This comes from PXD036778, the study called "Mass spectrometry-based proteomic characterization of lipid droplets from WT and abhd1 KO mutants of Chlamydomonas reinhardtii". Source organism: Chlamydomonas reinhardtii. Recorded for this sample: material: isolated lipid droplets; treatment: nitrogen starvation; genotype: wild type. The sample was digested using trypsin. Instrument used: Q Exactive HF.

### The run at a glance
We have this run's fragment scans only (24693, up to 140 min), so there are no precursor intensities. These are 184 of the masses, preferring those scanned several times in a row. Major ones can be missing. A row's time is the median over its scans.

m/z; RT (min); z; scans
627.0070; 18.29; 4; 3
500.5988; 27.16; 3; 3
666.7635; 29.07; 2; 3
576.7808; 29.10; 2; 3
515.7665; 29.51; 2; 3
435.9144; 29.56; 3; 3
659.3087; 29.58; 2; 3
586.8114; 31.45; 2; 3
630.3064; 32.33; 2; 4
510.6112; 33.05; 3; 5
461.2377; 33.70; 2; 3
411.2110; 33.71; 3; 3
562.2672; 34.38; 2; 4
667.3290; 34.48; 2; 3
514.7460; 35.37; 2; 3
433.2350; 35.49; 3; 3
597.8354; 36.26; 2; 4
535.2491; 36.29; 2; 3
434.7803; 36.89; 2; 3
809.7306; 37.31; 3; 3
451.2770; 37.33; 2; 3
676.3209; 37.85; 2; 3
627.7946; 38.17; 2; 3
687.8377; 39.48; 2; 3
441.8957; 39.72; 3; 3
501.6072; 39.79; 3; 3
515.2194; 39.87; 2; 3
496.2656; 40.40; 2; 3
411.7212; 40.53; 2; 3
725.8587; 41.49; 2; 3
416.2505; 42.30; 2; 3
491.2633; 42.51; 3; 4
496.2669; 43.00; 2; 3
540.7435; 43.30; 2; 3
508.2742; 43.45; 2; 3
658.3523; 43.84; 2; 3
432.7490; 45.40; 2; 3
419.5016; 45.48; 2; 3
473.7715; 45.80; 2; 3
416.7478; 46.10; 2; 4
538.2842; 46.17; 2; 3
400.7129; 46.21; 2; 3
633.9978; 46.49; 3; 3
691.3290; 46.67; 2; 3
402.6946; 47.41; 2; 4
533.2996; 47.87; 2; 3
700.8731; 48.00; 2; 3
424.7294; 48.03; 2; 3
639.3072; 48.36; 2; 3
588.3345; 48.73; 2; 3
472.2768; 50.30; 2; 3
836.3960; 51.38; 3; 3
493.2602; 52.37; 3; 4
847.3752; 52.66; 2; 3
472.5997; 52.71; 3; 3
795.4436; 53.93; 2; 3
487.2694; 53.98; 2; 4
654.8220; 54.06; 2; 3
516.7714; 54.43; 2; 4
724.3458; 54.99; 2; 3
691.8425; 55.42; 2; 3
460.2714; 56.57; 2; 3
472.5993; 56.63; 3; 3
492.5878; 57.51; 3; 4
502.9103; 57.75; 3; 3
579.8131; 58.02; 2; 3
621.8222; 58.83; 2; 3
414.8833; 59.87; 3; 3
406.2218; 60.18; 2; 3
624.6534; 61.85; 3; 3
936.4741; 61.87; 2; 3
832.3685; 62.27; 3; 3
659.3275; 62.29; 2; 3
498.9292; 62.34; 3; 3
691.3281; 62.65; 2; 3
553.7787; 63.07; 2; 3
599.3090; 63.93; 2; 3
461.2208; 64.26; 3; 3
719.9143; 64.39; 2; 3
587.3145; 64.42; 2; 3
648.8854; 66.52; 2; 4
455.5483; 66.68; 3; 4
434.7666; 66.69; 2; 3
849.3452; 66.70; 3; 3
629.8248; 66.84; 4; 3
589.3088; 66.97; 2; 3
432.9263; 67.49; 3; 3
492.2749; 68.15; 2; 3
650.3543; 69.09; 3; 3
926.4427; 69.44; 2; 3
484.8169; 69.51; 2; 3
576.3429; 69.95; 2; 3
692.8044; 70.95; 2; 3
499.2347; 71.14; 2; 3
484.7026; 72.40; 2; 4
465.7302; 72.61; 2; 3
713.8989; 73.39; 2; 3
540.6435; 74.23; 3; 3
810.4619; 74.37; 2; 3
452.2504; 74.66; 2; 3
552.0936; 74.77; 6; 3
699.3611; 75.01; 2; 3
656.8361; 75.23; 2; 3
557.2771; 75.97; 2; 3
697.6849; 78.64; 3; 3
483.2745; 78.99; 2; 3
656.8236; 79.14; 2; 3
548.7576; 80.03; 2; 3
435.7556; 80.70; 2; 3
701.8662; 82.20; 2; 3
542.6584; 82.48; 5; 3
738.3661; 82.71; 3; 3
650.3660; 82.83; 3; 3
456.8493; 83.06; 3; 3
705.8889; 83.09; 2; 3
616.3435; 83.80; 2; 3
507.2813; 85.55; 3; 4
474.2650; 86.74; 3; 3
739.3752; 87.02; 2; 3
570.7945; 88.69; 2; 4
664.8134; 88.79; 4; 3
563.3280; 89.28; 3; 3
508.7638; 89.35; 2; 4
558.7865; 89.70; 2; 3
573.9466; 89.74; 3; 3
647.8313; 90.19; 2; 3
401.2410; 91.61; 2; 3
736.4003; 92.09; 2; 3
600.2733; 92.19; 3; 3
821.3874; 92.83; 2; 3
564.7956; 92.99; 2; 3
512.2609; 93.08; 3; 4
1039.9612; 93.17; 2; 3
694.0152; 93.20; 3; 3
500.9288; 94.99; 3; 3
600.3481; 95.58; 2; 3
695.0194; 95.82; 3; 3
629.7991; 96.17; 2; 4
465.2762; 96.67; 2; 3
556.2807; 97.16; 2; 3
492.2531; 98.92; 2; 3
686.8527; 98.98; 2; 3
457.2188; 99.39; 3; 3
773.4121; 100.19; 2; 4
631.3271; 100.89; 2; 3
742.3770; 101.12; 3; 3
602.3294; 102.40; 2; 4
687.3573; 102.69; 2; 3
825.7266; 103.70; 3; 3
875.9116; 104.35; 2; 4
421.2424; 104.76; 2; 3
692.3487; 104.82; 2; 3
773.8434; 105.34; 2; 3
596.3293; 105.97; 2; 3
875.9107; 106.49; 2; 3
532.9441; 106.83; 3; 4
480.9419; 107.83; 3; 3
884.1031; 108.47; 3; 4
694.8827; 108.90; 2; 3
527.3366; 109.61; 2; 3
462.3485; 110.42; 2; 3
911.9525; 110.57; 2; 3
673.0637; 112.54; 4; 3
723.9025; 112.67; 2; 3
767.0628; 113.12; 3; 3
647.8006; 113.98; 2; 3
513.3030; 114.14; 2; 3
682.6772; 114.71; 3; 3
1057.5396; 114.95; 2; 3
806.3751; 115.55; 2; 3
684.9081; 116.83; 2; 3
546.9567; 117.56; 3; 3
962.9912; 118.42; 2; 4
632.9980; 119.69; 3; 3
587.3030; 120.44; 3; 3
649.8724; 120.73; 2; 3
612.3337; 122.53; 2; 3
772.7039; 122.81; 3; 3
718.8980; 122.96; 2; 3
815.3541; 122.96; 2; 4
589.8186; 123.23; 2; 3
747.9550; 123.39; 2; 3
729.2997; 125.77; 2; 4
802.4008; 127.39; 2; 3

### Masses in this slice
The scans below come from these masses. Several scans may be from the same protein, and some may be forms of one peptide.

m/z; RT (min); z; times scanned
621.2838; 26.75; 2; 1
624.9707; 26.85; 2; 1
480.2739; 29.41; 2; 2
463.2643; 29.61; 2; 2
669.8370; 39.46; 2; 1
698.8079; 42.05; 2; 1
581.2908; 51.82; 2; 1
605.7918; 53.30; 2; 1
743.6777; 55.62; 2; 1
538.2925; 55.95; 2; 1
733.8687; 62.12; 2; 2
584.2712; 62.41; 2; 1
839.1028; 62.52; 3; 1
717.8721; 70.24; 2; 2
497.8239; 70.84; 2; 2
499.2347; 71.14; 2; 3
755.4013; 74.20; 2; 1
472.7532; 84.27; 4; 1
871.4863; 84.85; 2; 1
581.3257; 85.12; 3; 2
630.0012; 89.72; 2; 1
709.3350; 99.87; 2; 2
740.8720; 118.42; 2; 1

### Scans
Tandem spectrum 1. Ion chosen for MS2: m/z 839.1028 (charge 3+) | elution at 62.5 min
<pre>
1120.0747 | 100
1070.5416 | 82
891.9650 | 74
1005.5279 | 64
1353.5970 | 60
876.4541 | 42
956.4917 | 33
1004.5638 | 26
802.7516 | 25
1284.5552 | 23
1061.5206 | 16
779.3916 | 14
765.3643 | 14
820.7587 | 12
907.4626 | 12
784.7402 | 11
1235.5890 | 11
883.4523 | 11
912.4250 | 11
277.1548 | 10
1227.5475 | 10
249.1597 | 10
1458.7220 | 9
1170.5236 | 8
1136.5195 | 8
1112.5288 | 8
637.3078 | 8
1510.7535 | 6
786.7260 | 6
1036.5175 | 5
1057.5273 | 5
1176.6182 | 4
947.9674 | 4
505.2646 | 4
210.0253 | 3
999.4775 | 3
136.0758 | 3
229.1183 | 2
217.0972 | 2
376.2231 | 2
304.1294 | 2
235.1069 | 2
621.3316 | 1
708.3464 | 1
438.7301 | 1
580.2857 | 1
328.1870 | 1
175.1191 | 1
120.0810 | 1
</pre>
Proposed peptide: YLVEVEPARPANGDKPSASPVYR
Estimated confidence: confident, 99%
From: Long-chain-fatty-acid--CoA ligase (CHLRE_13g566650v5, A0A2K3CZB8)
Interpreted peaks:
m/z 136.0758: Y immonium
m/z 175.1191: y1
m/z 229.1183: int VE
m/z 249.1597: a2
m/z 277.1548: b2
m/z 328.1870: int VEV
m/z 376.2231: b3
m/z 438.7301: y8++
m/z 505.2646: b4
m/z 580.2857: y11-NH3++
m/z 621.3316: y5
m/z 637.3078: y12-NH3++
m/z 779.3916: y7
m/z 876.4541: y8
m/z 883.4523: b8-H2O
m/z 891.9650: y17++
m/z 947.9674: y18-NH3++
m/z 956.4917: y18++
m/z 1004.5638: y9
m/z 1061.5206: y20-H2O++
m/z 1070.5416: y20++
m/z 1120.0747: y21++
m/z 1176.6182: y11
m/z 1458.7220: y14

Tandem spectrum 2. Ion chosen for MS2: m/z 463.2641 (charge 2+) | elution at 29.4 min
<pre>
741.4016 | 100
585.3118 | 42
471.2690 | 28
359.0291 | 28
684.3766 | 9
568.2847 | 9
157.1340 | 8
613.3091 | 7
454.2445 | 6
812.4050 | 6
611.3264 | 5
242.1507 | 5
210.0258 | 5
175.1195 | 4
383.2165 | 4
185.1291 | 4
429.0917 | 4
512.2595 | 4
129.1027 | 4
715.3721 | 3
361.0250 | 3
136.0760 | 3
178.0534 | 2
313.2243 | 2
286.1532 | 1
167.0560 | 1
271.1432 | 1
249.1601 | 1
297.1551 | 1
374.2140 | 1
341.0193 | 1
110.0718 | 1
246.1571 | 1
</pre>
Proposed peptide: ALGVNPAQR
Estimated confidence: confident, 99%
From: Long-chain-fatty-acid--CoA ligase (CHLRE_13g566650v5, A0A2K3CZB8)
Interpreted peaks:
m/z 157.1340: a2
m/z 175.1195: y1
m/z 185.1291: b2
m/z 242.1507: b3
m/z 271.1432: int GVN
m/z 286.1532: y2-NH3
m/z 297.1551: int PAQ
m/z 374.2140: y3
m/z 454.2445: y4-NH3
m/z 471.2690: y4
m/z 568.2847: y5-NH3
m/z 585.3118: y5
m/z 684.3766: y6
m/z 741.4016: y7

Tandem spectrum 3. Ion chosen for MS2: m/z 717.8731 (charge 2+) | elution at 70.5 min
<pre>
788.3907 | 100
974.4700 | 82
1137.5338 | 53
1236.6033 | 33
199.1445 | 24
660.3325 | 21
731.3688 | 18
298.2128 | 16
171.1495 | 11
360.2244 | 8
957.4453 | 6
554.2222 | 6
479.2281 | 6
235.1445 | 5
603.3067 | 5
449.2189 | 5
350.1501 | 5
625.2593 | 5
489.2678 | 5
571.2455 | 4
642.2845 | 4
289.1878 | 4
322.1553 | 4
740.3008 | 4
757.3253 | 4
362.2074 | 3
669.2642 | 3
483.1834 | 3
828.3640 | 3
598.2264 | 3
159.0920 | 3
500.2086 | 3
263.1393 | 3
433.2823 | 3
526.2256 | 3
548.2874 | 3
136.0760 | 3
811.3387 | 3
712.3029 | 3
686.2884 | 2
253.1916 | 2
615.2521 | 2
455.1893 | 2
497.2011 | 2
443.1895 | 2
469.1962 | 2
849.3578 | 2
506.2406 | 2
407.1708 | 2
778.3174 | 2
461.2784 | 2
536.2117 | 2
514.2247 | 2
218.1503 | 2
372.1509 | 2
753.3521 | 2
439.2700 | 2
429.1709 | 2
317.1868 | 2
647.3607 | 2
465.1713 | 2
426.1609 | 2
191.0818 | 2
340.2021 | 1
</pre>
Proposed peptide: VVVYWGAGNEAAAK
Estimated confidence: confident, 99%
From: Long-chain-fatty-acid--CoA ligase (CHLRE_13g566650v5, A0A2K3CZB8)
Interpreted peaks:
m/z 136.0760: Y immonium
m/z 159.0920: W immonium
m/z 171.1495: a2
m/z 199.1445: b2
m/z 218.1503: y2
m/z 235.1445: int VY-CO
m/z 263.1393: int VY
m/z 289.1878: y3
m/z 298.2128: b3
m/z 322.1553: y7-NH3++
m/z 350.1501: int YW
m/z 360.2244: y4
m/z 362.2074: int VVY
m/z 372.1509: int AGNE
m/z 407.1708: int YWG
m/z 433.2823: a4
m/z 449.2189: int VYW
m/z 461.2784: b4
m/z 479.2281: y10-NH3++
m/z 489.2678: y5
m/z 506.2406: int VYWG
m/z 548.2874: int VVYW
m/z 603.3067: y6
m/z 647.3607: b5
m/z 660.3325: y7
m/z 731.3688: y8
m/z 788.3907: y9
m/z 957.4453: y10-NH3
m/z 974.4700: y10
m/z 1137.5338: y11
m/z 1236.6033: y12

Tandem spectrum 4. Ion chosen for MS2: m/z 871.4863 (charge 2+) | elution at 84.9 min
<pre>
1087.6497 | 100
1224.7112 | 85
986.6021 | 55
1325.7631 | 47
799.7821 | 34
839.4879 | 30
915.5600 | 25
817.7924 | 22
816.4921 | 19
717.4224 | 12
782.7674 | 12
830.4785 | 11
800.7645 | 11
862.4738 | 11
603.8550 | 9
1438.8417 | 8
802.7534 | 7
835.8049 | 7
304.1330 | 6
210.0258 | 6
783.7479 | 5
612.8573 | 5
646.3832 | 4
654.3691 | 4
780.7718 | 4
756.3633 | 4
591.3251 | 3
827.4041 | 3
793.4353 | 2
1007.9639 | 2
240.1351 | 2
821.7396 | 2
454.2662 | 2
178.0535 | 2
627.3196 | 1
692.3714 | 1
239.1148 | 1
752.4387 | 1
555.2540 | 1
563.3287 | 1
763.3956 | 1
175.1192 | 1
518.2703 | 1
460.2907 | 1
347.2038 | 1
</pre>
Proposed peptide: GVM(ox)LTHTAVVASVITAR
Estimated confidence: confident, 99%
From: Long-chain-fatty-acid--CoA ligase (CHLRE_13g566650v5, A0A2K3CZB8)
Interpreted peaks:
m/z 175.1192: y1
m/z 239.1148: int TH
m/z 240.1351: b3-CH4SO
m/z 304.1330: b3
m/z 347.2038: y3
m/z 454.2662: b5-CH4SO
m/z 460.2907: y4
m/z 518.2703: b5
m/z 591.3251: b6-CH4SO
m/z 603.8550: y12-H2O++
m/z 612.8573: y12++
m/z 646.3832: y6
m/z 654.3691: y13-H2O++
m/z 692.3714: b7-CH4SO
m/z 717.4224: y7
m/z 756.3633: b7
m/z 793.4353: y15++
m/z 816.4921: y8
m/z 827.4041: b8
m/z 839.4879: prec-CH4SO++
m/z 862.4738: prec-H2O++
m/z 915.5600: y9
m/z 986.6021: y10
m/z 1087.6497: y11
m/z 1224.7112: y12
m/z 1325.7631: y13
m/z 1438.8417: y14

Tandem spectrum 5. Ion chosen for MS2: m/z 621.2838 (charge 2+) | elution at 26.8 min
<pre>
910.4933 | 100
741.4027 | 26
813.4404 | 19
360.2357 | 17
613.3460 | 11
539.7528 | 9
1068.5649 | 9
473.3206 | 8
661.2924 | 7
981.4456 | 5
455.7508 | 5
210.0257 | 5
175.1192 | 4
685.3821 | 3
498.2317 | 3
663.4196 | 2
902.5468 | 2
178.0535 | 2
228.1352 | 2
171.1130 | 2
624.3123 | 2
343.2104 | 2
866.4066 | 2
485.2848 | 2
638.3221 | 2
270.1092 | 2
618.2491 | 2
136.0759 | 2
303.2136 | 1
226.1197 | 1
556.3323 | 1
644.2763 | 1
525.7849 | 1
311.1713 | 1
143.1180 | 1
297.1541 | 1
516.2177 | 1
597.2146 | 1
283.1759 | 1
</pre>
Proposed peptide: YPDNQC(triox)LGKR
Estimated confidence: probable, 90%
From: Long-chain-fatty-acid--CoA ligase (CHLRE_13g566650v5, A0A2K3CZB8)
Interpreted peaks:
m/z 136.0759: Y immonium
m/z 175.1192: y1
m/z 303.2136: y2
m/z 343.2104: y3-NH3
m/z 360.2357: y3
m/z 473.3206: y4
m/z 539.7528: y9++
m/z 618.2491: b5
m/z 624.3123: y5
m/z 866.4066: y7
m/z 981.4456: y8

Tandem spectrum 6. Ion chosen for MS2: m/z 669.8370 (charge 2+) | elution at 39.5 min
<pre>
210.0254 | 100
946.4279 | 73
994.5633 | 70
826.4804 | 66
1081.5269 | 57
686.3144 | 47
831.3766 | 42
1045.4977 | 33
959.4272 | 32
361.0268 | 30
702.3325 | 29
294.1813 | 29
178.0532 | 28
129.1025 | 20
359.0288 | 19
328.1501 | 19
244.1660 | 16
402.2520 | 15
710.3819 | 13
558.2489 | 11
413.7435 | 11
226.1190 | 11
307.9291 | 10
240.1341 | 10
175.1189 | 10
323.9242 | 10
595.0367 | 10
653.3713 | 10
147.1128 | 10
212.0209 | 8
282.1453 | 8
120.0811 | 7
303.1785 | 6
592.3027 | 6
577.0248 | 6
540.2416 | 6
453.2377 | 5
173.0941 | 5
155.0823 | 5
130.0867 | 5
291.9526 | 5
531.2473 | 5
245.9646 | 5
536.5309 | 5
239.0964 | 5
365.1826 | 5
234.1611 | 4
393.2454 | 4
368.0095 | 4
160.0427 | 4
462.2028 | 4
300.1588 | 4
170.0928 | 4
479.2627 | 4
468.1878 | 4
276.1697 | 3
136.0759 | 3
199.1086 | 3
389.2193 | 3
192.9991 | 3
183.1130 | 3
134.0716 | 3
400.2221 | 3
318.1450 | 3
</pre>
Proposed peptide: KENGEAGPYVFK
Estimated confidence: confident, 99%
From: Long-chain-fatty-acid--CoA ligase (CHLRE_13g566650v5, A0A2K3CZB8)
Interpreted peaks:
m/z 120.0811: F immonium
m/z 129.1025: y1-H2O
m/z 130.0867: y1-NH3
m/z 136.0759: Y immonium
m/z 147.1128: y1
m/z 226.1190: int AGP
m/z 240.1341: b2-H2O
m/z 276.1697: y2-H2O
m/z 294.1813: y2
m/z 318.1450: int GPY
m/z 393.2454: y3
m/z 540.2416: b5-H2O
m/z 558.2489: b5
m/z 653.3713: y5
m/z 686.3144: b7
m/z 710.3819: y6
m/z 946.4279: b9
m/z 1045.4977: b10
m/z 1081.5269: y10

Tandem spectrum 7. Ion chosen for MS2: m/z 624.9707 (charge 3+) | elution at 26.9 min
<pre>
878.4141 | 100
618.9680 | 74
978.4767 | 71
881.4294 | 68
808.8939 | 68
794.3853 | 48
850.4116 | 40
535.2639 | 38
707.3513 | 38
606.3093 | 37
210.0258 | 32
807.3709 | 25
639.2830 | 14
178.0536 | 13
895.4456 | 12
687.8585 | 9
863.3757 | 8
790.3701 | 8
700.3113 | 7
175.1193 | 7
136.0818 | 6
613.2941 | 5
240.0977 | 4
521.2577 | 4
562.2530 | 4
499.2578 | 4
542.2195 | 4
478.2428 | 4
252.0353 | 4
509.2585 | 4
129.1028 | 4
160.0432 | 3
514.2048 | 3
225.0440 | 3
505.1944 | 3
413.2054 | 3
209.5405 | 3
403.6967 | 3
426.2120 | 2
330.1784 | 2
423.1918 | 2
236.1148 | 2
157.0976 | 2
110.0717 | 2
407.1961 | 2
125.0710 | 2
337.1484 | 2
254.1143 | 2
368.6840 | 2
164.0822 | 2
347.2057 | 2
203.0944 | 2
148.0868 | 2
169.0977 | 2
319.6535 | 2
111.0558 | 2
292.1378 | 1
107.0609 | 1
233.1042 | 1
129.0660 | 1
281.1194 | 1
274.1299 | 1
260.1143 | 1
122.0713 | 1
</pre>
Proposed peptide: QQQDRPAAPSSTAGMATR
Estimated confidence: confident, 99%
From: galactinol--sucrose galactosyltransferase (CHLRE_16g666334v5, A0A2K3CTW5)
Interpreted peaks:
m/z 129.0660: int AG
m/z 169.0977: int PA
m/z 175.1193: y1
m/z 240.0977: b2-NH3
m/z 319.6535: b5-H2O++
m/z 330.1784: y3-NH3
m/z 347.2057: y3
m/z 403.6967: b7-H2O++
m/z 478.2428: y4
m/z 535.2639: y5
m/z 606.3093: y6
m/z 618.9680: prec-H2O+++
m/z 639.2830: b5-NH3
m/z 707.3513: y7
m/z 790.3701: b16-H2O++
m/z 794.3853: y8
m/z 807.3709: b7-NH3
m/z 808.8939: y16++
m/z 878.4141: b8-NH3
m/z 881.4294: y9
m/z 895.4456: b8
m/z 978.4767: y10

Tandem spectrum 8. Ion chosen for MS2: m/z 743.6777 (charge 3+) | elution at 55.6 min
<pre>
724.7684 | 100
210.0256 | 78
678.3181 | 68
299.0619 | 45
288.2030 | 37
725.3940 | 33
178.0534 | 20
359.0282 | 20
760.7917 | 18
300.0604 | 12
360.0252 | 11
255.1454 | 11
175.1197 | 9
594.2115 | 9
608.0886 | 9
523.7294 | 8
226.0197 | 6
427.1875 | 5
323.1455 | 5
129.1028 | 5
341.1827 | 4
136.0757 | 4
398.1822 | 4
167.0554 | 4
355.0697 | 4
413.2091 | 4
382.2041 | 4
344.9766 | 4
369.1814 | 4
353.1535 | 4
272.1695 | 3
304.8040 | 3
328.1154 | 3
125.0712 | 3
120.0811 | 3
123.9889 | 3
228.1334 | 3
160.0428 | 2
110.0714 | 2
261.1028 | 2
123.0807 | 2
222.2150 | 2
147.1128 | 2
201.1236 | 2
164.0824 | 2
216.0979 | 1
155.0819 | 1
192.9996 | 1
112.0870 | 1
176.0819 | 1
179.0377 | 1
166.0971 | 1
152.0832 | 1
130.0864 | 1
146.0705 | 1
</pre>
Proposed peptide: unknown

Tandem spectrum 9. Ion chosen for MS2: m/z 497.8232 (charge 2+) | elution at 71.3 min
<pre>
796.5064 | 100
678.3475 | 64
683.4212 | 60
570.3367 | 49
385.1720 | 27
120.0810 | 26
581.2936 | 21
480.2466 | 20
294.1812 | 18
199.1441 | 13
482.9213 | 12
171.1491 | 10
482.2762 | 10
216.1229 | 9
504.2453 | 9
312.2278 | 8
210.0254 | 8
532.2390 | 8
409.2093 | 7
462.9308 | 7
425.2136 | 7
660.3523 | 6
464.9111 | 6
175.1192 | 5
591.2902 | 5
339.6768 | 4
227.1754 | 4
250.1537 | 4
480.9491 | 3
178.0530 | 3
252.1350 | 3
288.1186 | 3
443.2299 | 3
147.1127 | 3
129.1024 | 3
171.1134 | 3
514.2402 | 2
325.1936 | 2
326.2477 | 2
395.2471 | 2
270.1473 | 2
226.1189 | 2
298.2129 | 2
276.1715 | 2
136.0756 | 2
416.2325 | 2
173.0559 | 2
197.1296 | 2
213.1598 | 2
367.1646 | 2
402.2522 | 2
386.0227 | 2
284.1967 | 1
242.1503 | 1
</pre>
Proposed peptide: VVLLAPGAVR
Estimated confidence: confident, 99%
From: Oxidoreductase (CHLRE_12g559350v5, A0A2K3D5K8)
Interpreted peaks:
m/z 171.1134: int AV
m/z 171.1491: a2
m/z 175.1192: y1
m/z 199.1441: b2
m/z 213.1598: int VL
m/z 226.1189: int APG
m/z 227.1754: int LL
m/z 250.1537: y5++
m/z 298.2129: int LLA
m/z 312.2278: b3
m/z 482.2762: y5-NH3
m/z 570.3367: y6
m/z 683.4212: y7
m/z 796.5064: y8

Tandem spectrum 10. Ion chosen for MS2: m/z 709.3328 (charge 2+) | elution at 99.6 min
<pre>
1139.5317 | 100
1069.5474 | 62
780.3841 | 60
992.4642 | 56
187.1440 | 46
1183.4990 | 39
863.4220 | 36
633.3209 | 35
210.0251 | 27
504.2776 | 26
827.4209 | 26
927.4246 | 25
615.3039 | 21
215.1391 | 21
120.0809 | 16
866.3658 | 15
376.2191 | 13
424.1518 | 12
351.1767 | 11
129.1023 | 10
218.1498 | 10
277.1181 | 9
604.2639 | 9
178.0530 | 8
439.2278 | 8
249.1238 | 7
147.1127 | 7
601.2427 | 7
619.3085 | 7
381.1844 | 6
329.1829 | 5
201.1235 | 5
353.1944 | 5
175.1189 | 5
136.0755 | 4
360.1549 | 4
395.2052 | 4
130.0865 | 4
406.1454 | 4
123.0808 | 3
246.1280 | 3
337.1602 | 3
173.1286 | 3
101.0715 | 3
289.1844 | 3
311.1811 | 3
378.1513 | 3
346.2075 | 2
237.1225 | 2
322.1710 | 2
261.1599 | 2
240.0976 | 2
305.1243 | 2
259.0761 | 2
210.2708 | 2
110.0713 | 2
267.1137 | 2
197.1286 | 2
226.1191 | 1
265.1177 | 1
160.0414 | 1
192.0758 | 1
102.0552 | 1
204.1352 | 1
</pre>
Proposed peptide: TLFEM(ox)FEQSAAK
Estimated confidence: probable, 90%
From: Long-chain-fatty-acid--CoA ligase (CHLRE_13g566650v5, A0A2K3CZB8)
Interpreted peaks:
m/z 101.0715: Q immonium
m/z 102.0552: E immonium
m/z 120.0809: F immonium
m/z 129.1023: y1-H2O
m/z 130.0865: y1-NH3
m/z 147.1127: y1
m/z 187.1440: a2
m/z 197.1286: b2-H2O
m/z 201.1235: y2-NH3
m/z 215.1391: b2
m/z 218.1498: y2
m/z 249.1238: int FE-CO
m/z 261.1599: int LF
m/z 277.1181: int FE
m/z 289.1844: y3
m/z 376.2191: y4
m/z 406.1454: int FEM(ox)-H2O
m/z 424.1518: int FEM(ox)
m/z 504.2776: y5
m/z 615.3039: y6-H2O
m/z 633.3209: y6
m/z 780.3841: y7
m/z 863.4220: y8-CH4SO
m/z 927.4246: y8
m/z 992.4642: y9-CH4SO
m/z 1139.5317: y10-CH4SO
m/z 1183.4990: b10-NH3

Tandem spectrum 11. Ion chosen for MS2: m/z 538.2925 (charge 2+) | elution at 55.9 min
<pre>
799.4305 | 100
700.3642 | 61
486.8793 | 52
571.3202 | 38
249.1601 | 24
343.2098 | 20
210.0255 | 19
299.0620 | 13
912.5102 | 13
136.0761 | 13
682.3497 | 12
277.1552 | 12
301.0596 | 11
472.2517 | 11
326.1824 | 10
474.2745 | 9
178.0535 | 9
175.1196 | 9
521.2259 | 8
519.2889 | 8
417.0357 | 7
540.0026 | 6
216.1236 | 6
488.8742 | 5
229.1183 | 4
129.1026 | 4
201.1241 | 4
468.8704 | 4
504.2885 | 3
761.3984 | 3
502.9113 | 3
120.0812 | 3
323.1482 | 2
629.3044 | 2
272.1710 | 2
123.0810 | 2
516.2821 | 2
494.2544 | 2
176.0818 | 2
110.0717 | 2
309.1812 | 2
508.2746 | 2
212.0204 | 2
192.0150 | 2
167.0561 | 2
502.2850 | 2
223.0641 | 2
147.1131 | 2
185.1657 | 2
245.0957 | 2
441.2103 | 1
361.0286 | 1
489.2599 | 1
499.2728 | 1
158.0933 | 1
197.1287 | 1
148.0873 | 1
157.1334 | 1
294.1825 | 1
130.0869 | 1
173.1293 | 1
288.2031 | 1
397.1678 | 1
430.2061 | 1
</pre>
Proposed peptide: YLVEVEPAR
Estimated confidence: confident, 99%
From: Long-chain-fatty-acid--CoA ligase (CHLRE_13g566650v5, A0A2K3CZB8)
Interpreted peaks:
m/z 136.0761: Y immonium
m/z 158.0933: y1-NH3
m/z 175.1196: y1
m/z 201.1241: int VE-CO
m/z 229.1183: int VE
m/z 249.1601: a2
m/z 277.1552: b2
m/z 326.1824: y3-NH3
m/z 343.2098: y3
m/z 472.2517: y4
m/z 571.3202: y5
m/z 682.3497: y6-H2O
m/z 700.3642: y6
m/z 799.4305: y7
m/z 912.5102: y8

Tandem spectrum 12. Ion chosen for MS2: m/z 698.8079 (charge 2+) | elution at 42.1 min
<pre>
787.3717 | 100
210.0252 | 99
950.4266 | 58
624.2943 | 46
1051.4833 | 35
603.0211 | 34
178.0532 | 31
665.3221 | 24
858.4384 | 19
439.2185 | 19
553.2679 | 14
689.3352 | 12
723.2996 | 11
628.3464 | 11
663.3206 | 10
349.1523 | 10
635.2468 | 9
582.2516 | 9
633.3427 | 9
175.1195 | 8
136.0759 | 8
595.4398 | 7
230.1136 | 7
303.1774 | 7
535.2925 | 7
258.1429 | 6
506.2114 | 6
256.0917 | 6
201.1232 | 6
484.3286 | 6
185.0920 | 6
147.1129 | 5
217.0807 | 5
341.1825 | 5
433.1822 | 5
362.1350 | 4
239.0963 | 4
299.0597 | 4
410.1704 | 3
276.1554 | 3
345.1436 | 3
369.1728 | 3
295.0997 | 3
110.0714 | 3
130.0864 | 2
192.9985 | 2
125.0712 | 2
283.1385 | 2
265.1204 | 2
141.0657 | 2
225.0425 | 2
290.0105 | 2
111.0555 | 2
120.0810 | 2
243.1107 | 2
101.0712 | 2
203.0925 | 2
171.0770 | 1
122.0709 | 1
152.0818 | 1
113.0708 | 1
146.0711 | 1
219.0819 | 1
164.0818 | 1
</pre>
Proposed peptide: AGTDTYYANYEK at M+1
Estimated confidence: confident, 99%
From: Uncharacterized protein (CHLRE_03g161750v5, A8IFY7)
Interpreted peaks:
m/z 101.0712: a2
m/z 111.0555: b2-H2O
m/z 130.0864: y1-NH3
m/z 136.0759: Y immonium
m/z 147.1129: y1
m/z 217.0807: int TD
m/z 230.1136: b3
m/z 258.1429: y2-H2O
m/z 265.1204: int TY
m/z 276.1554: y2
m/z 345.1436: b4
m/z 349.1523: int YAN
m/z 439.2185: y3
m/z 553.2679: y4
m/z 624.2943: y5
m/z 787.3717: y6
m/z 950.4266: y7
m/z 1051.4833: y8

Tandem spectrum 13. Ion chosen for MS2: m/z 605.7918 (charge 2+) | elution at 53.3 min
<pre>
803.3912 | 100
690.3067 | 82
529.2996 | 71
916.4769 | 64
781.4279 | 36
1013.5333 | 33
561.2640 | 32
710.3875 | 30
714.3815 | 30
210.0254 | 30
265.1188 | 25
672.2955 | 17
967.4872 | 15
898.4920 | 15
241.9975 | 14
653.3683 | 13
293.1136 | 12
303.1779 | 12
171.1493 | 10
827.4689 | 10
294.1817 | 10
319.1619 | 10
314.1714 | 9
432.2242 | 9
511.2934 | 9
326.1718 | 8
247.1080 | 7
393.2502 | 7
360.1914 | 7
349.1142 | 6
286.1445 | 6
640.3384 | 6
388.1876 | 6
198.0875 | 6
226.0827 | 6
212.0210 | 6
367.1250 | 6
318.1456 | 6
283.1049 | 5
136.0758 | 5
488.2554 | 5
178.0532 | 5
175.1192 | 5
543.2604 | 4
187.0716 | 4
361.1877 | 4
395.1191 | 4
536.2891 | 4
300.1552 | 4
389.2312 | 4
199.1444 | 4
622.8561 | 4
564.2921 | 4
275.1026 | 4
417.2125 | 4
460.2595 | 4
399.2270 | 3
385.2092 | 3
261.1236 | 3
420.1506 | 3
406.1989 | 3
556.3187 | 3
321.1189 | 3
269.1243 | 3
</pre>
Relative to scan 6, the neutral mass is about 128.09 Da lighter. Recurring here: scan 6's y2, y3, y5 and y6.
Proposed peptide: ENGEAGPYVFK
Estimated confidence: probable, 90%
From: Long-chain-fatty-acid--CoA ligase (CHLRE_13g566650v5, A0A2K3CZB8)
Interpreted peaks:
m/z 136.0758: Y immonium
m/z 226.0827: b2-H2O
m/z 283.1049: b3-H2O
m/z 294.1817: y2
m/z 393.2502: y3
m/z 556.3187: y4
m/z 653.3683: y5
m/z 710.3875: y6
m/z 781.4279: y7
m/z 967.4872: y9
Likely interfering peptide: EYLLEEEQR, charge 2, m/z 604.79; its peaks: y1 175.1192, b2 293.1136, y2 303.1779, b3 406.1989, y3 432.2242, y4 561.2640, y5 690.3067, y6 803.3912, y7 916.4769

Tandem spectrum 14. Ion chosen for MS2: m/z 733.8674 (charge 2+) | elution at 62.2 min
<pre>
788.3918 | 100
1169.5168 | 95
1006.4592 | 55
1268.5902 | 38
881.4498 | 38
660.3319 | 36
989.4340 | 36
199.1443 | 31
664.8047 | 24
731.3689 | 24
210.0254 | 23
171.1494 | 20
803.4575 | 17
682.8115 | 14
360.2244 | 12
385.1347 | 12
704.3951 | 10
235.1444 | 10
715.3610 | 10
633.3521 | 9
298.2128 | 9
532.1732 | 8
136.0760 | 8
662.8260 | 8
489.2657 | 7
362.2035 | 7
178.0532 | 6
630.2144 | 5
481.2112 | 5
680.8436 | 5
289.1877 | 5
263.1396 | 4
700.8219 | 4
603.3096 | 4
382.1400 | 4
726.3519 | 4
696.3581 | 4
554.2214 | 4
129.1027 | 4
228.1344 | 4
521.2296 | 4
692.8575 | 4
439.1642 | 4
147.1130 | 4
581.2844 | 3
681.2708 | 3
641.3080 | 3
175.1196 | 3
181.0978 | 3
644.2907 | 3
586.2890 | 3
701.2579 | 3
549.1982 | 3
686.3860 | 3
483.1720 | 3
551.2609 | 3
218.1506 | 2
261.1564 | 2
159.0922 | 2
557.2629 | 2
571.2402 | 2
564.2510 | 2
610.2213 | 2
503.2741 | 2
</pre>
Against scan 3, the neutral mass is about 31.99 Da heavier. Recurring here: that scan's y2, y3, y4, y5, y6, y7, y8 and y9. Moved by the same mass: scan 3's y10 to 1006.4592, y11 to 1169.5168, y12 to 1268.5902.
Proposed peptide: VVVYW(diox)GAGNEAAAK
Estimated confidence: probable, 90%
From: Long-chain-fatty-acid--CoA ligase (CHLRE_13g566650v5, A0A2K3CZB8)
Interpreted peaks:
m/z 129.1027: y1-H2O
m/z 136.0760: Y immonium
m/z 147.1130: y1
m/z 159.0922: W immonium
m/z 171.1494: a2
m/z 199.1443: b2
m/z 218.1506: y2
m/z 235.1444: int VY-CO
m/z 263.1396: int VY
m/z 289.1877: y3
m/z 298.2128: b3
m/z 360.2244: y4
m/z 382.1400: int YW(diox)
m/z 439.1642: int YW(diox)G
m/z 481.2112: int VYW(diox)
m/z 489.2657: y5
m/z 586.2890: y6-NH3
m/z 603.3096: y6
m/z 660.3319: y7
m/z 731.3689: y8
m/z 788.3918: y9
m/z 989.4340: y10-NH3
m/z 1006.4592: y10
m/z 1169.5168: y11
m/z 1268.5902: y12

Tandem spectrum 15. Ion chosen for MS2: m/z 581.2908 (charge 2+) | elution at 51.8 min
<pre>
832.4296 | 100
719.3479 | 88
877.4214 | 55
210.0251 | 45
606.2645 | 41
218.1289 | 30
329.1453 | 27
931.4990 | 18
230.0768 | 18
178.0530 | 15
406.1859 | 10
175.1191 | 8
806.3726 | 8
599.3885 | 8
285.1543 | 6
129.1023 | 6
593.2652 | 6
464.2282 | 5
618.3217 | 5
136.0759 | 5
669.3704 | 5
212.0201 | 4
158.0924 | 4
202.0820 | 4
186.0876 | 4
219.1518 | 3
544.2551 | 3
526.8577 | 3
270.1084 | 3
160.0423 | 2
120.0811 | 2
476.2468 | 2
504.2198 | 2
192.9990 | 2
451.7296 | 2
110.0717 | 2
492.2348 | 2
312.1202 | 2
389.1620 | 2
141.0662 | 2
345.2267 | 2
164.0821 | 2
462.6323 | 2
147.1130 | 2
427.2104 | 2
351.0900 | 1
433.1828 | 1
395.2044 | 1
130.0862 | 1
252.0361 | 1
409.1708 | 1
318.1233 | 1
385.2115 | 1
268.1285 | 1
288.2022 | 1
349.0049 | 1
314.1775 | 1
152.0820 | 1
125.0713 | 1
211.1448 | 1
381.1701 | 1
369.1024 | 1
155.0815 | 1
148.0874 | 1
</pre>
Proposed peptide: NDVILAEAC(cam)R at M+1
Estimated confidence: probable, 90%
From: Golgi apparatus protein 1 (CHLRE_01g005050v5, A8JFZ2)
Interpreted peaks:
m/z 158.0924: y1-NH3
m/z 175.1191: y1
m/z 202.0820: a2
m/z 230.0768: b2
m/z 312.1202: b3-NH3
m/z 318.1233: y2-NH3
m/z 329.1453: b3
m/z 389.1620: y3-NH3
m/z 406.1859: y3
m/z 606.2645: y5
m/z 719.3479: y6
m/z 832.4296: y7
m/z 931.4990: y8
Likely interfering peptide: NAVANVEASMR, charge 2, m/z 581.29; its peaks: b2 186.0876, b3 285.1543, y4 464.2282, y5 593.2652, y8 877.4214

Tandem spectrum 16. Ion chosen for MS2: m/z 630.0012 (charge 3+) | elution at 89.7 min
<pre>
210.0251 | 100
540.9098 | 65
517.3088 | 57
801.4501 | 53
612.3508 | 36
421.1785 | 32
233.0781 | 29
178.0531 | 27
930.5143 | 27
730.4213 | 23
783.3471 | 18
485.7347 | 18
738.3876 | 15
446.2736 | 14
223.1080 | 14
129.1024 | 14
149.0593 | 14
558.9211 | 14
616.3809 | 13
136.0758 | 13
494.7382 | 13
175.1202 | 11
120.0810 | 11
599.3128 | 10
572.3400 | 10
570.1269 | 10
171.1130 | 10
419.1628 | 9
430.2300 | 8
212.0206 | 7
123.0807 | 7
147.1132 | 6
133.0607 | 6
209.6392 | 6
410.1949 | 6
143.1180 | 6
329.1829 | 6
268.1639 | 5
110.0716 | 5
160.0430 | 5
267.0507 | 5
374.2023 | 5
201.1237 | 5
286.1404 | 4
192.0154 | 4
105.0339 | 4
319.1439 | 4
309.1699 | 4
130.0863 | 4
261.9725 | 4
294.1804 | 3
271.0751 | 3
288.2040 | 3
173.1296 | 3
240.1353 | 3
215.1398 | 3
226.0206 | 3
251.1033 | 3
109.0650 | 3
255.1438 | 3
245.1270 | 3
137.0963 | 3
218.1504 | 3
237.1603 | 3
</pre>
Proposed peptide: SYKEIHTEVANVASALR
Estimated confidence: confident, 99%
From: Long-chain-fatty-acid--CoA ligase (CHLRE_13g566650v5, A0A2K3CZB8)
Interpreted peaks:
m/z 110.0716: H immonium
m/z 136.0758: Y immonium
m/z 175.1202: y1
m/z 223.1080: a2
m/z 251.1033: b2
m/z 288.2040: y2
m/z 329.1829: int VASA
m/z 446.2736: y4
m/z 485.7347: b8-H2O++
m/z 494.7382: b8++
m/z 517.3088: y5
m/z 616.3809: y6
m/z 730.4213: y7
m/z 801.4501: y8

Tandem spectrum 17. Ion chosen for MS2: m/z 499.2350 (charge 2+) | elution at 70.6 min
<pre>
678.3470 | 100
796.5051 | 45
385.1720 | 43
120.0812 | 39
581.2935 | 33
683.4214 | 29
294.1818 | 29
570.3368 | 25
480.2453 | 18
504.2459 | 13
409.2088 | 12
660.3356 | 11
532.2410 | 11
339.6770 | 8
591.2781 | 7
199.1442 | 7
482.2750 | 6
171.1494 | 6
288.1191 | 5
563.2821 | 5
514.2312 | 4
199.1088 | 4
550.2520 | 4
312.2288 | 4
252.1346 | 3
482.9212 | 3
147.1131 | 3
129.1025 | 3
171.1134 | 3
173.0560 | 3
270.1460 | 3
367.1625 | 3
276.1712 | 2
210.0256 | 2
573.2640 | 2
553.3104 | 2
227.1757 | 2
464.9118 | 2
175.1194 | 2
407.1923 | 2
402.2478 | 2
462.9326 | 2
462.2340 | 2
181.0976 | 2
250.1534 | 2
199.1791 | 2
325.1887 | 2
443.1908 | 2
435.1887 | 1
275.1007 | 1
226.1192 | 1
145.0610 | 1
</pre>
Proposed peptide: DGFPTADFK
Estimated confidence: confident, 99%
From: Long-chain-fatty-acid--CoA ligase (CHLRE_13g566650v5, A0A2K3CZB8)
Interpreted peaks:
m/z 120.0812: F immonium
m/z 129.1025: y1-H2O
m/z 145.0610: a2
m/z 147.1131: y1
m/z 171.1134: int PT-CO
m/z 173.0560: b2
m/z 181.0976: int PT-H2O
m/z 199.1088: int PT
m/z 252.1346: int PTA-H2O
m/z 270.1460: int PTA
m/z 276.1712: y2-H2O
m/z 288.1191: int TAD
m/z 294.1818: y2
m/z 339.6770: y6++
m/z 385.1720: int PTAD
m/z 409.2088: y3
m/z 435.1887: int TADF
m/z 462.2340: y4-H2O
m/z 480.2453: y4
m/z 532.2410: int PTADF
m/z 563.2821: y5-H2O
m/z 581.2935: y5
m/z 660.3356: y6-H2O
m/z 678.3470: y6
Likely interfering peptide: VVLLAPGAVR, charge 2, m/z 497.82; its peaks: y1 175.1194, b2 199.1442, b3 312.2288, y4 402.2478, y6 570.3368, y7 683.4214, y8 796.5051

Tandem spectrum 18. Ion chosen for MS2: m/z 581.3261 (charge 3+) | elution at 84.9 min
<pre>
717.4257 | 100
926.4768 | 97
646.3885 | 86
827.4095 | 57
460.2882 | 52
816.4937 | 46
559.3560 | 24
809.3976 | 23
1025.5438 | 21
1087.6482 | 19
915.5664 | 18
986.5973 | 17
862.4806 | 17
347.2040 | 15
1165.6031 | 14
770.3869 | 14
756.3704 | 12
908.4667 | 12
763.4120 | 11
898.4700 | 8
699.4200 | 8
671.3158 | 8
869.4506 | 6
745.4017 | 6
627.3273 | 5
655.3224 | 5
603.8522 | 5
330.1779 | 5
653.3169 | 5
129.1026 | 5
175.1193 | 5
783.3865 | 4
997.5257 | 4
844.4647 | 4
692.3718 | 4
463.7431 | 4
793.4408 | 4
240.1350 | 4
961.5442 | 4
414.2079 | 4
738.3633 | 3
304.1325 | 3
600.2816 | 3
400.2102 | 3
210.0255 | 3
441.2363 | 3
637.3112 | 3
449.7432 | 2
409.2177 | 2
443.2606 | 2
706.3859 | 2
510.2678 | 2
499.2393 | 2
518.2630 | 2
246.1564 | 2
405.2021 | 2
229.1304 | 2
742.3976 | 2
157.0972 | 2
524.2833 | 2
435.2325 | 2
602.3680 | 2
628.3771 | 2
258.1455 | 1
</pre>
The same neutral mass as scan 4, in a different charge state and at about the same time. Shared peaks include scan 4's y4, y6, y7, y8, y9, y10, y11 and y15++.
Proposed peptide: GVM(ox)LTHTAVVASVITAR
Estimated confidence: confident, 99%
From: Long-chain-fatty-acid--CoA ligase (CHLRE_13g566650v5, A0A2K3CZB8)
Interpreted peaks:
m/z 129.1026: a2
m/z 157.0972: b2
m/z 175.1193: y1
m/z 229.1304: y2-NH3
m/z 240.1350: b3-CH4SO
m/z 246.1564: y2
m/z 258.1455: int VAS
m/z 304.1325: b3
m/z 330.1779: y3-NH3
m/z 347.2040: y3
m/z 405.2021: b8-H2O++
m/z 409.2177: int HTAV
m/z 414.2079: b8++
m/z 443.2606: y4-NH3
m/z 460.2882: y4
m/z 463.7431: b9++
m/z 518.2630: b5
m/z 559.3560: y5
m/z 603.8522: y12-H2O++
m/z 627.3273: a6
m/z 628.3771: y6-H2O
m/z 637.3112: b6-H2O
m/z 646.3885: y6
m/z 655.3224: b6
m/z 692.3718: b7-CH4SO
m/z 699.4200: y7-H2O
m/z 717.4257: y7
m/z 738.3633: b7-H2O
m/z 756.3704: b7
m/z 763.4120: b8-CH4SO
m/z 793.4408: y15++
m/z 809.3976: b8-H2O
m/z 816.4937: y8
m/z 827.4095: b8
m/z 862.4806: b9-CH4SO
m/z 908.4667: b9-H2O
m/z 915.5664: y9
m/z 926.4768: b9
m/z 961.5442: b10-CH4SO
m/z 986.5973: y10
m/z 1025.5438: b10
m/z 1087.6482: y11
m/z 1165.6031: b12-H2O

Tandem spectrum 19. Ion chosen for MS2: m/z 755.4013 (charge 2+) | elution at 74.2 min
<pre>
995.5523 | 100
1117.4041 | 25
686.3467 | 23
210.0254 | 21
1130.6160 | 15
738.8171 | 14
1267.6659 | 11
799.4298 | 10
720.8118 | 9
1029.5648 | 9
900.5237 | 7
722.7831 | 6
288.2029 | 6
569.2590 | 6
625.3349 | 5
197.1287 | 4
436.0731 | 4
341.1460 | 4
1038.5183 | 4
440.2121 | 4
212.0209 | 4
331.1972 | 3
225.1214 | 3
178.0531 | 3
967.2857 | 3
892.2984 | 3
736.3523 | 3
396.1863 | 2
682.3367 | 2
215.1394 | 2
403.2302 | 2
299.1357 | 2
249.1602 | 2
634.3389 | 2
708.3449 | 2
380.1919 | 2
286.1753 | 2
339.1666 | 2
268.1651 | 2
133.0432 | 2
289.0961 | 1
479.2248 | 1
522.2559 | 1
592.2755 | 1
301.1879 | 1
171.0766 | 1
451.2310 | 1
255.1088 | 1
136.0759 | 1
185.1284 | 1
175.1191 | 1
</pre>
Proposed peptide: EIHTEVANVASALR
Estimated confidence: probable, 90%
From: Long-chain-fatty-acid--CoA ligase (CHLRE_13g566650v5, A0A2K3CZB8)
Interpreted peaks:
m/z 175.1191: y1
m/z 215.1394: a2
m/z 225.1214: b2-H2O
m/z 288.2029: y2
m/z 380.1919: b3
m/z 592.2755: b5-H2O
m/z 625.3349: y12-H2O++
m/z 634.3389: y12++
m/z 900.5237: y9
m/z 1029.5648: y10
m/z 1130.6160: y11
m/z 1267.6659: y12

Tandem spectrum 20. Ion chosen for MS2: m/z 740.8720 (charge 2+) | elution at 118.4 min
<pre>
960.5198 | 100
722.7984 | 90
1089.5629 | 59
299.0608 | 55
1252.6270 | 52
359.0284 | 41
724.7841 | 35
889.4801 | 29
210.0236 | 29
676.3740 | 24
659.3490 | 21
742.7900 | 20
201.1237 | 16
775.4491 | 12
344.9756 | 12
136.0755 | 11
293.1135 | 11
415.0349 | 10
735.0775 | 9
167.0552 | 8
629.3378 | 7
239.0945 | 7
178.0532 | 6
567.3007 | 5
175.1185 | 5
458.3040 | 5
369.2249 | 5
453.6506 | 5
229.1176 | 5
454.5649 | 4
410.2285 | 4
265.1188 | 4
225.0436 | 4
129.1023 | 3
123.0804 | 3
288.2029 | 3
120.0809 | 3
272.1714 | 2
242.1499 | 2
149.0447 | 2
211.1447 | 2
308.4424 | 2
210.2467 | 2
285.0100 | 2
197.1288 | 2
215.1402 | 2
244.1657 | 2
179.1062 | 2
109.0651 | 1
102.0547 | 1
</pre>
Proposed peptide: EVYEANVW(diox)GLLR
Estimated confidence: probable, 90%
From: Oxidoreductase (CHLRE_12g559350v5, A0A2K3D5K8)
Interpreted peaks:
m/z 102.0547: a1
m/z 136.0755: Y immonium
m/z 175.1185: y1
m/z 201.1237: a2
m/z 229.1176: b2
m/z 265.1188: int YE-CO
m/z 288.2029: y2
m/z 293.1135: int YE
m/z 458.3040: y4
m/z 659.3490: y5-NH3
m/z 676.3740: y5
m/z 775.4491: y6
m/z 889.4801: y7
m/z 960.5198: y8
m/z 1089.5629: y9
m/z 1252.6270: y10

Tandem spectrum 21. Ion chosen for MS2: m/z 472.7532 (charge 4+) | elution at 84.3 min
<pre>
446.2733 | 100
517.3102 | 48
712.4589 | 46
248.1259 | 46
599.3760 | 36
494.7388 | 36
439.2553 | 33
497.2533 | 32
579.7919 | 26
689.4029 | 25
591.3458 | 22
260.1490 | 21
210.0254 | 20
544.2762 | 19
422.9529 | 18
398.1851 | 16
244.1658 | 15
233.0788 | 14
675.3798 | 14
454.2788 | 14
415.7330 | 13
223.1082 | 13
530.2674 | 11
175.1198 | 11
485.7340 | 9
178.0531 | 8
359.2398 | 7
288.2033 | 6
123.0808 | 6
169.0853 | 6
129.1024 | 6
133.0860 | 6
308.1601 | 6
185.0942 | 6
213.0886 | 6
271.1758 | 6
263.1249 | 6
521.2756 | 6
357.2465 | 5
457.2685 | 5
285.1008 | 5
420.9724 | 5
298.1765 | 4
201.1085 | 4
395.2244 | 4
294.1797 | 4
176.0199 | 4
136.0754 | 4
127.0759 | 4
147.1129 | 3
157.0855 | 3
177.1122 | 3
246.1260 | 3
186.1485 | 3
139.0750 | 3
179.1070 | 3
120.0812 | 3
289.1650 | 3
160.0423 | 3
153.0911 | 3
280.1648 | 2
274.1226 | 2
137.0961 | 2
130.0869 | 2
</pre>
The same neutral mass as scan 16, at another charge, but 5 min earlier. Shared peaks include scan 16's b8++, y1, y2, y4 and y5.
Proposed peptide: SYKEIHTEVANVASALR
Estimated confidence: confident, 99%
From: Long-chain-fatty-acid--CoA ligase (CHLRE_13g566650v5, A0A2K3CZB8)
Interpreted peaks:
m/z 136.0754: Y immonium
m/z 175.1198: y1
m/z 223.1082: a2
m/z 271.1758: y2-NH3
m/z 288.2033: y2
m/z 359.2398: y3
m/z 446.2733: y4
m/z 485.7340: b8-H2O++
m/z 494.7388: b8++
m/z 517.3102: y5
m/z 544.2762: b9++
m/z 579.7919: b10++

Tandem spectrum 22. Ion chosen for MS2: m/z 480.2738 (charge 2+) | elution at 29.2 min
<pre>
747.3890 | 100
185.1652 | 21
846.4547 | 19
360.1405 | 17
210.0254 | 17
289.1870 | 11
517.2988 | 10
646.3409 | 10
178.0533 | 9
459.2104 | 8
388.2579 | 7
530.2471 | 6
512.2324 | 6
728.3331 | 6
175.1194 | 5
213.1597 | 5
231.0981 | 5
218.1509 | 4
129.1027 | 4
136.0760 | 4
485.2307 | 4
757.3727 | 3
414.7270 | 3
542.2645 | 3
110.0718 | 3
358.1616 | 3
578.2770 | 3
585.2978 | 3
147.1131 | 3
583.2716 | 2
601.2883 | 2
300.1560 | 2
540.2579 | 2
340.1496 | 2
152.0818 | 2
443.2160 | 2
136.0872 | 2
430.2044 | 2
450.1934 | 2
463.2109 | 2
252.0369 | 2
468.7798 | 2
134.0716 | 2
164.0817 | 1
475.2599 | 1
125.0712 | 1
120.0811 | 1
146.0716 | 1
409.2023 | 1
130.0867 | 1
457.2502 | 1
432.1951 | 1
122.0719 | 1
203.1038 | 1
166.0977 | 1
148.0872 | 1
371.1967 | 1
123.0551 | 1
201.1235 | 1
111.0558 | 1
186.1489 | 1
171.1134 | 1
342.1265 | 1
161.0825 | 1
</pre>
Proposed peptide: LVTEEVAAK
Estimated confidence: confident, 99%
From: Uridine 5'-monophosphate synthase (CHLRE_01g048950v5, A0A2K3E7W9)
Interpreted peaks:
m/z 129.1027: y1-H2O
m/z 130.0867: y1-NH3
m/z 147.1131: y1
m/z 171.1134: int VA
m/z 185.1652: a2
m/z 201.1235: y2-NH3
m/z 203.1038: int TE-CO
m/z 213.1597: b2
m/z 218.1509: y2
m/z 231.0981: int TE
m/z 289.1870: y3
m/z 300.1560: int EVA
m/z 340.1496: int EEV-H2O
m/z 358.1616: int EEV
m/z 360.1405: int TEE
m/z 388.2579: y4
m/z 414.7270: y8-H2O++
m/z 459.2104: int VTEE
m/z 517.2988: y5
m/z 646.3409: y6
m/z 747.3890: y7
m/z 846.4547: y8

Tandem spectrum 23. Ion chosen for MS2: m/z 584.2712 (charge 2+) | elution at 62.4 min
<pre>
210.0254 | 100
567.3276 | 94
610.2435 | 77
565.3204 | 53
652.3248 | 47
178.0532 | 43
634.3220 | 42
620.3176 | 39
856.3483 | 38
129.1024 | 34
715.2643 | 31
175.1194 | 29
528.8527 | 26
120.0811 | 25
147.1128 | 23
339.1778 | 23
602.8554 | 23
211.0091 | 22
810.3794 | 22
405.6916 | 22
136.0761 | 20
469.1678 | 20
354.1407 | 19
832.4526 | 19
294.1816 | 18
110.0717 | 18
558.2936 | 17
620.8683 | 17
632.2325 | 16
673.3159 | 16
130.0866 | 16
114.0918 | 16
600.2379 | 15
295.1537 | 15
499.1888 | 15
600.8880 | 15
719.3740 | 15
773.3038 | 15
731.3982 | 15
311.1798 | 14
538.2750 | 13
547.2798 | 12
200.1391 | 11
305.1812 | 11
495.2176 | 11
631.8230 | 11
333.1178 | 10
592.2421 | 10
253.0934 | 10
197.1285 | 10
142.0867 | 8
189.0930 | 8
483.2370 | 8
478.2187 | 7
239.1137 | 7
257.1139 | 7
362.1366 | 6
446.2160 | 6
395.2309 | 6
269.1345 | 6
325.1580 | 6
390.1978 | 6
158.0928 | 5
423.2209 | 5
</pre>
Proposed peptide: (ac)-VDTHDYTFK
Estimated confidence: confident, 99%
From: Uncharacterized protein (CHLRE_11g482900v5, A8J7A7)
Interpreted peaks:
m/z 110.0717: H immonium
m/z 114.0918: a1
m/z 120.0811: F immonium
m/z 129.1024: y1-H2O
m/z 130.0866: y1-NH3
m/z 136.0761: Y immonium
m/z 142.0867: b1
m/z 147.1128: y1
m/z 257.1139: b2
m/z 294.1816: y2
m/z 354.1407: int DTH
m/z 395.2309: y3
m/z 405.6916: y6++
m/z 469.1678: int DTHD
m/z 495.2176: b4
m/z 558.2936: y4
m/z 592.2421: b5-H2O
m/z 610.2435: b5
m/z 673.3159: y5
m/z 773.3038: b6
m/z 810.3794: y6
m/z 856.3483: b7-H2O

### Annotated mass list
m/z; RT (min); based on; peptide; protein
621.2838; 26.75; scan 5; YPDNQC(triox)LGKR; Long-chain-fatty-acid--CoA ligase (A0A2K3CZB8)
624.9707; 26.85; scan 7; QQQDRPAAPSSTAGMATR; galactinol--sucrose galactosyltransferase (A0A2K3CTW5)
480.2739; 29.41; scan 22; LVTEEVAAK; Uridine 5'-monophosphate synthase (A0A2K3E7W9)
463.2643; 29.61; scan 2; ALGVNPAQR; Long-chain-fatty-acid--CoA ligase (A0A2K3CZB8)
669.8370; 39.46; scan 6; KENGEAGPYVFK; Long-chain-fatty-acid--CoA ligase (A0A2K3CZB8)
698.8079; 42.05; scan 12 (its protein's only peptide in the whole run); AGTDTYYANYEK at M+1; Uncharacterized protein (A8IFY7) (rests on one peptide)
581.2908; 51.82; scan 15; NDVILAEAC(cam)R at M+1; Golgi apparatus protein 1 (A8JFZ2)
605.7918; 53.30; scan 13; ENGEAGPYVFK; Long-chain-fatty-acid--CoA ligase (A0A2K3CZB8)
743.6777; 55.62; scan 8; not assigned; -
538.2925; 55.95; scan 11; YLVEVEPAR; Long-chain-fatty-acid--CoA ligase (A0A2K3CZB8)
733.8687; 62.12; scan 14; VVVYW(diox)GAGNEAAAK; Long-chain-fatty-acid--CoA ligase (A0A2K3CZB8)
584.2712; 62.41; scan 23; (ac)-VDTHDYTFK; Uncharacterized protein (A8J7A7)
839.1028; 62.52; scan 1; YLVEVEPARPANGDKPSASPVYR; Long-chain-fatty-acid--CoA ligase (A0A2K3CZB8)
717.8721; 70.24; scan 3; VVVYWGAGNEAAAK; Long-chain-fatty-acid--CoA ligase (A0A2K3CZB8)
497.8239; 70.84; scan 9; VVLLAPGAVR; Oxidoreductase (A0A2K3D5K8)
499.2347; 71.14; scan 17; DGFPTADFK; Long-chain-fatty-acid--CoA ligase (A0A2K3CZB8)
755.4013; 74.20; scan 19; EIHTEVANVASALR; Long-chain-fatty-acid--CoA ligase (A0A2K3CZB8)
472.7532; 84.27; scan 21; SYKEIHTEVANVASALR; Long-chain-fatty-acid--CoA ligase (A0A2K3CZB8)
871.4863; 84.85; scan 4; GVM(ox)LTHTAVVASVITAR; Long-chain-fatty-acid--CoA ligase (A0A2K3CZB8)
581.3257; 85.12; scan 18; GVM(ox)LTHTAVVASVITAR; Long-chain-fatty-acid--CoA ligase (A0A2K3CZB8)
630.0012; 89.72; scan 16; SYKEIHTEVANVASALR; Long-chain-fatty-acid--CoA ligase (A0A2K3CZB8)
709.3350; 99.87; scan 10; TLFEM(ox)FEQSAAK; Long-chain-fatty-acid--CoA ligase (A0A2K3CZB8)
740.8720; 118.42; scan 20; EVYEANVW(diox)GLLR; Oxidoreductase (A0A2K3D5K8)

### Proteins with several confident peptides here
- Scans 1, 2, 3, 4, 5, 6, 10, 11, 13, 14, 16, 17, 18, 19 and 21: 12 peptides of Long-chain-fatty-acid--CoA ligase (CHLRE_13g566650v5, A0A2K3CZB8). These scans cover residues 9-31, 37-67, 70-107, 179-192 and 241-257 of its 672 residues.
- Scans 9 and 20: 2 peptides of Oxidoreductase (CHLRE_12g559350v5, A0A2K3D5K8). These scans cover residues 108-119 and 179-188 of its 308 residues.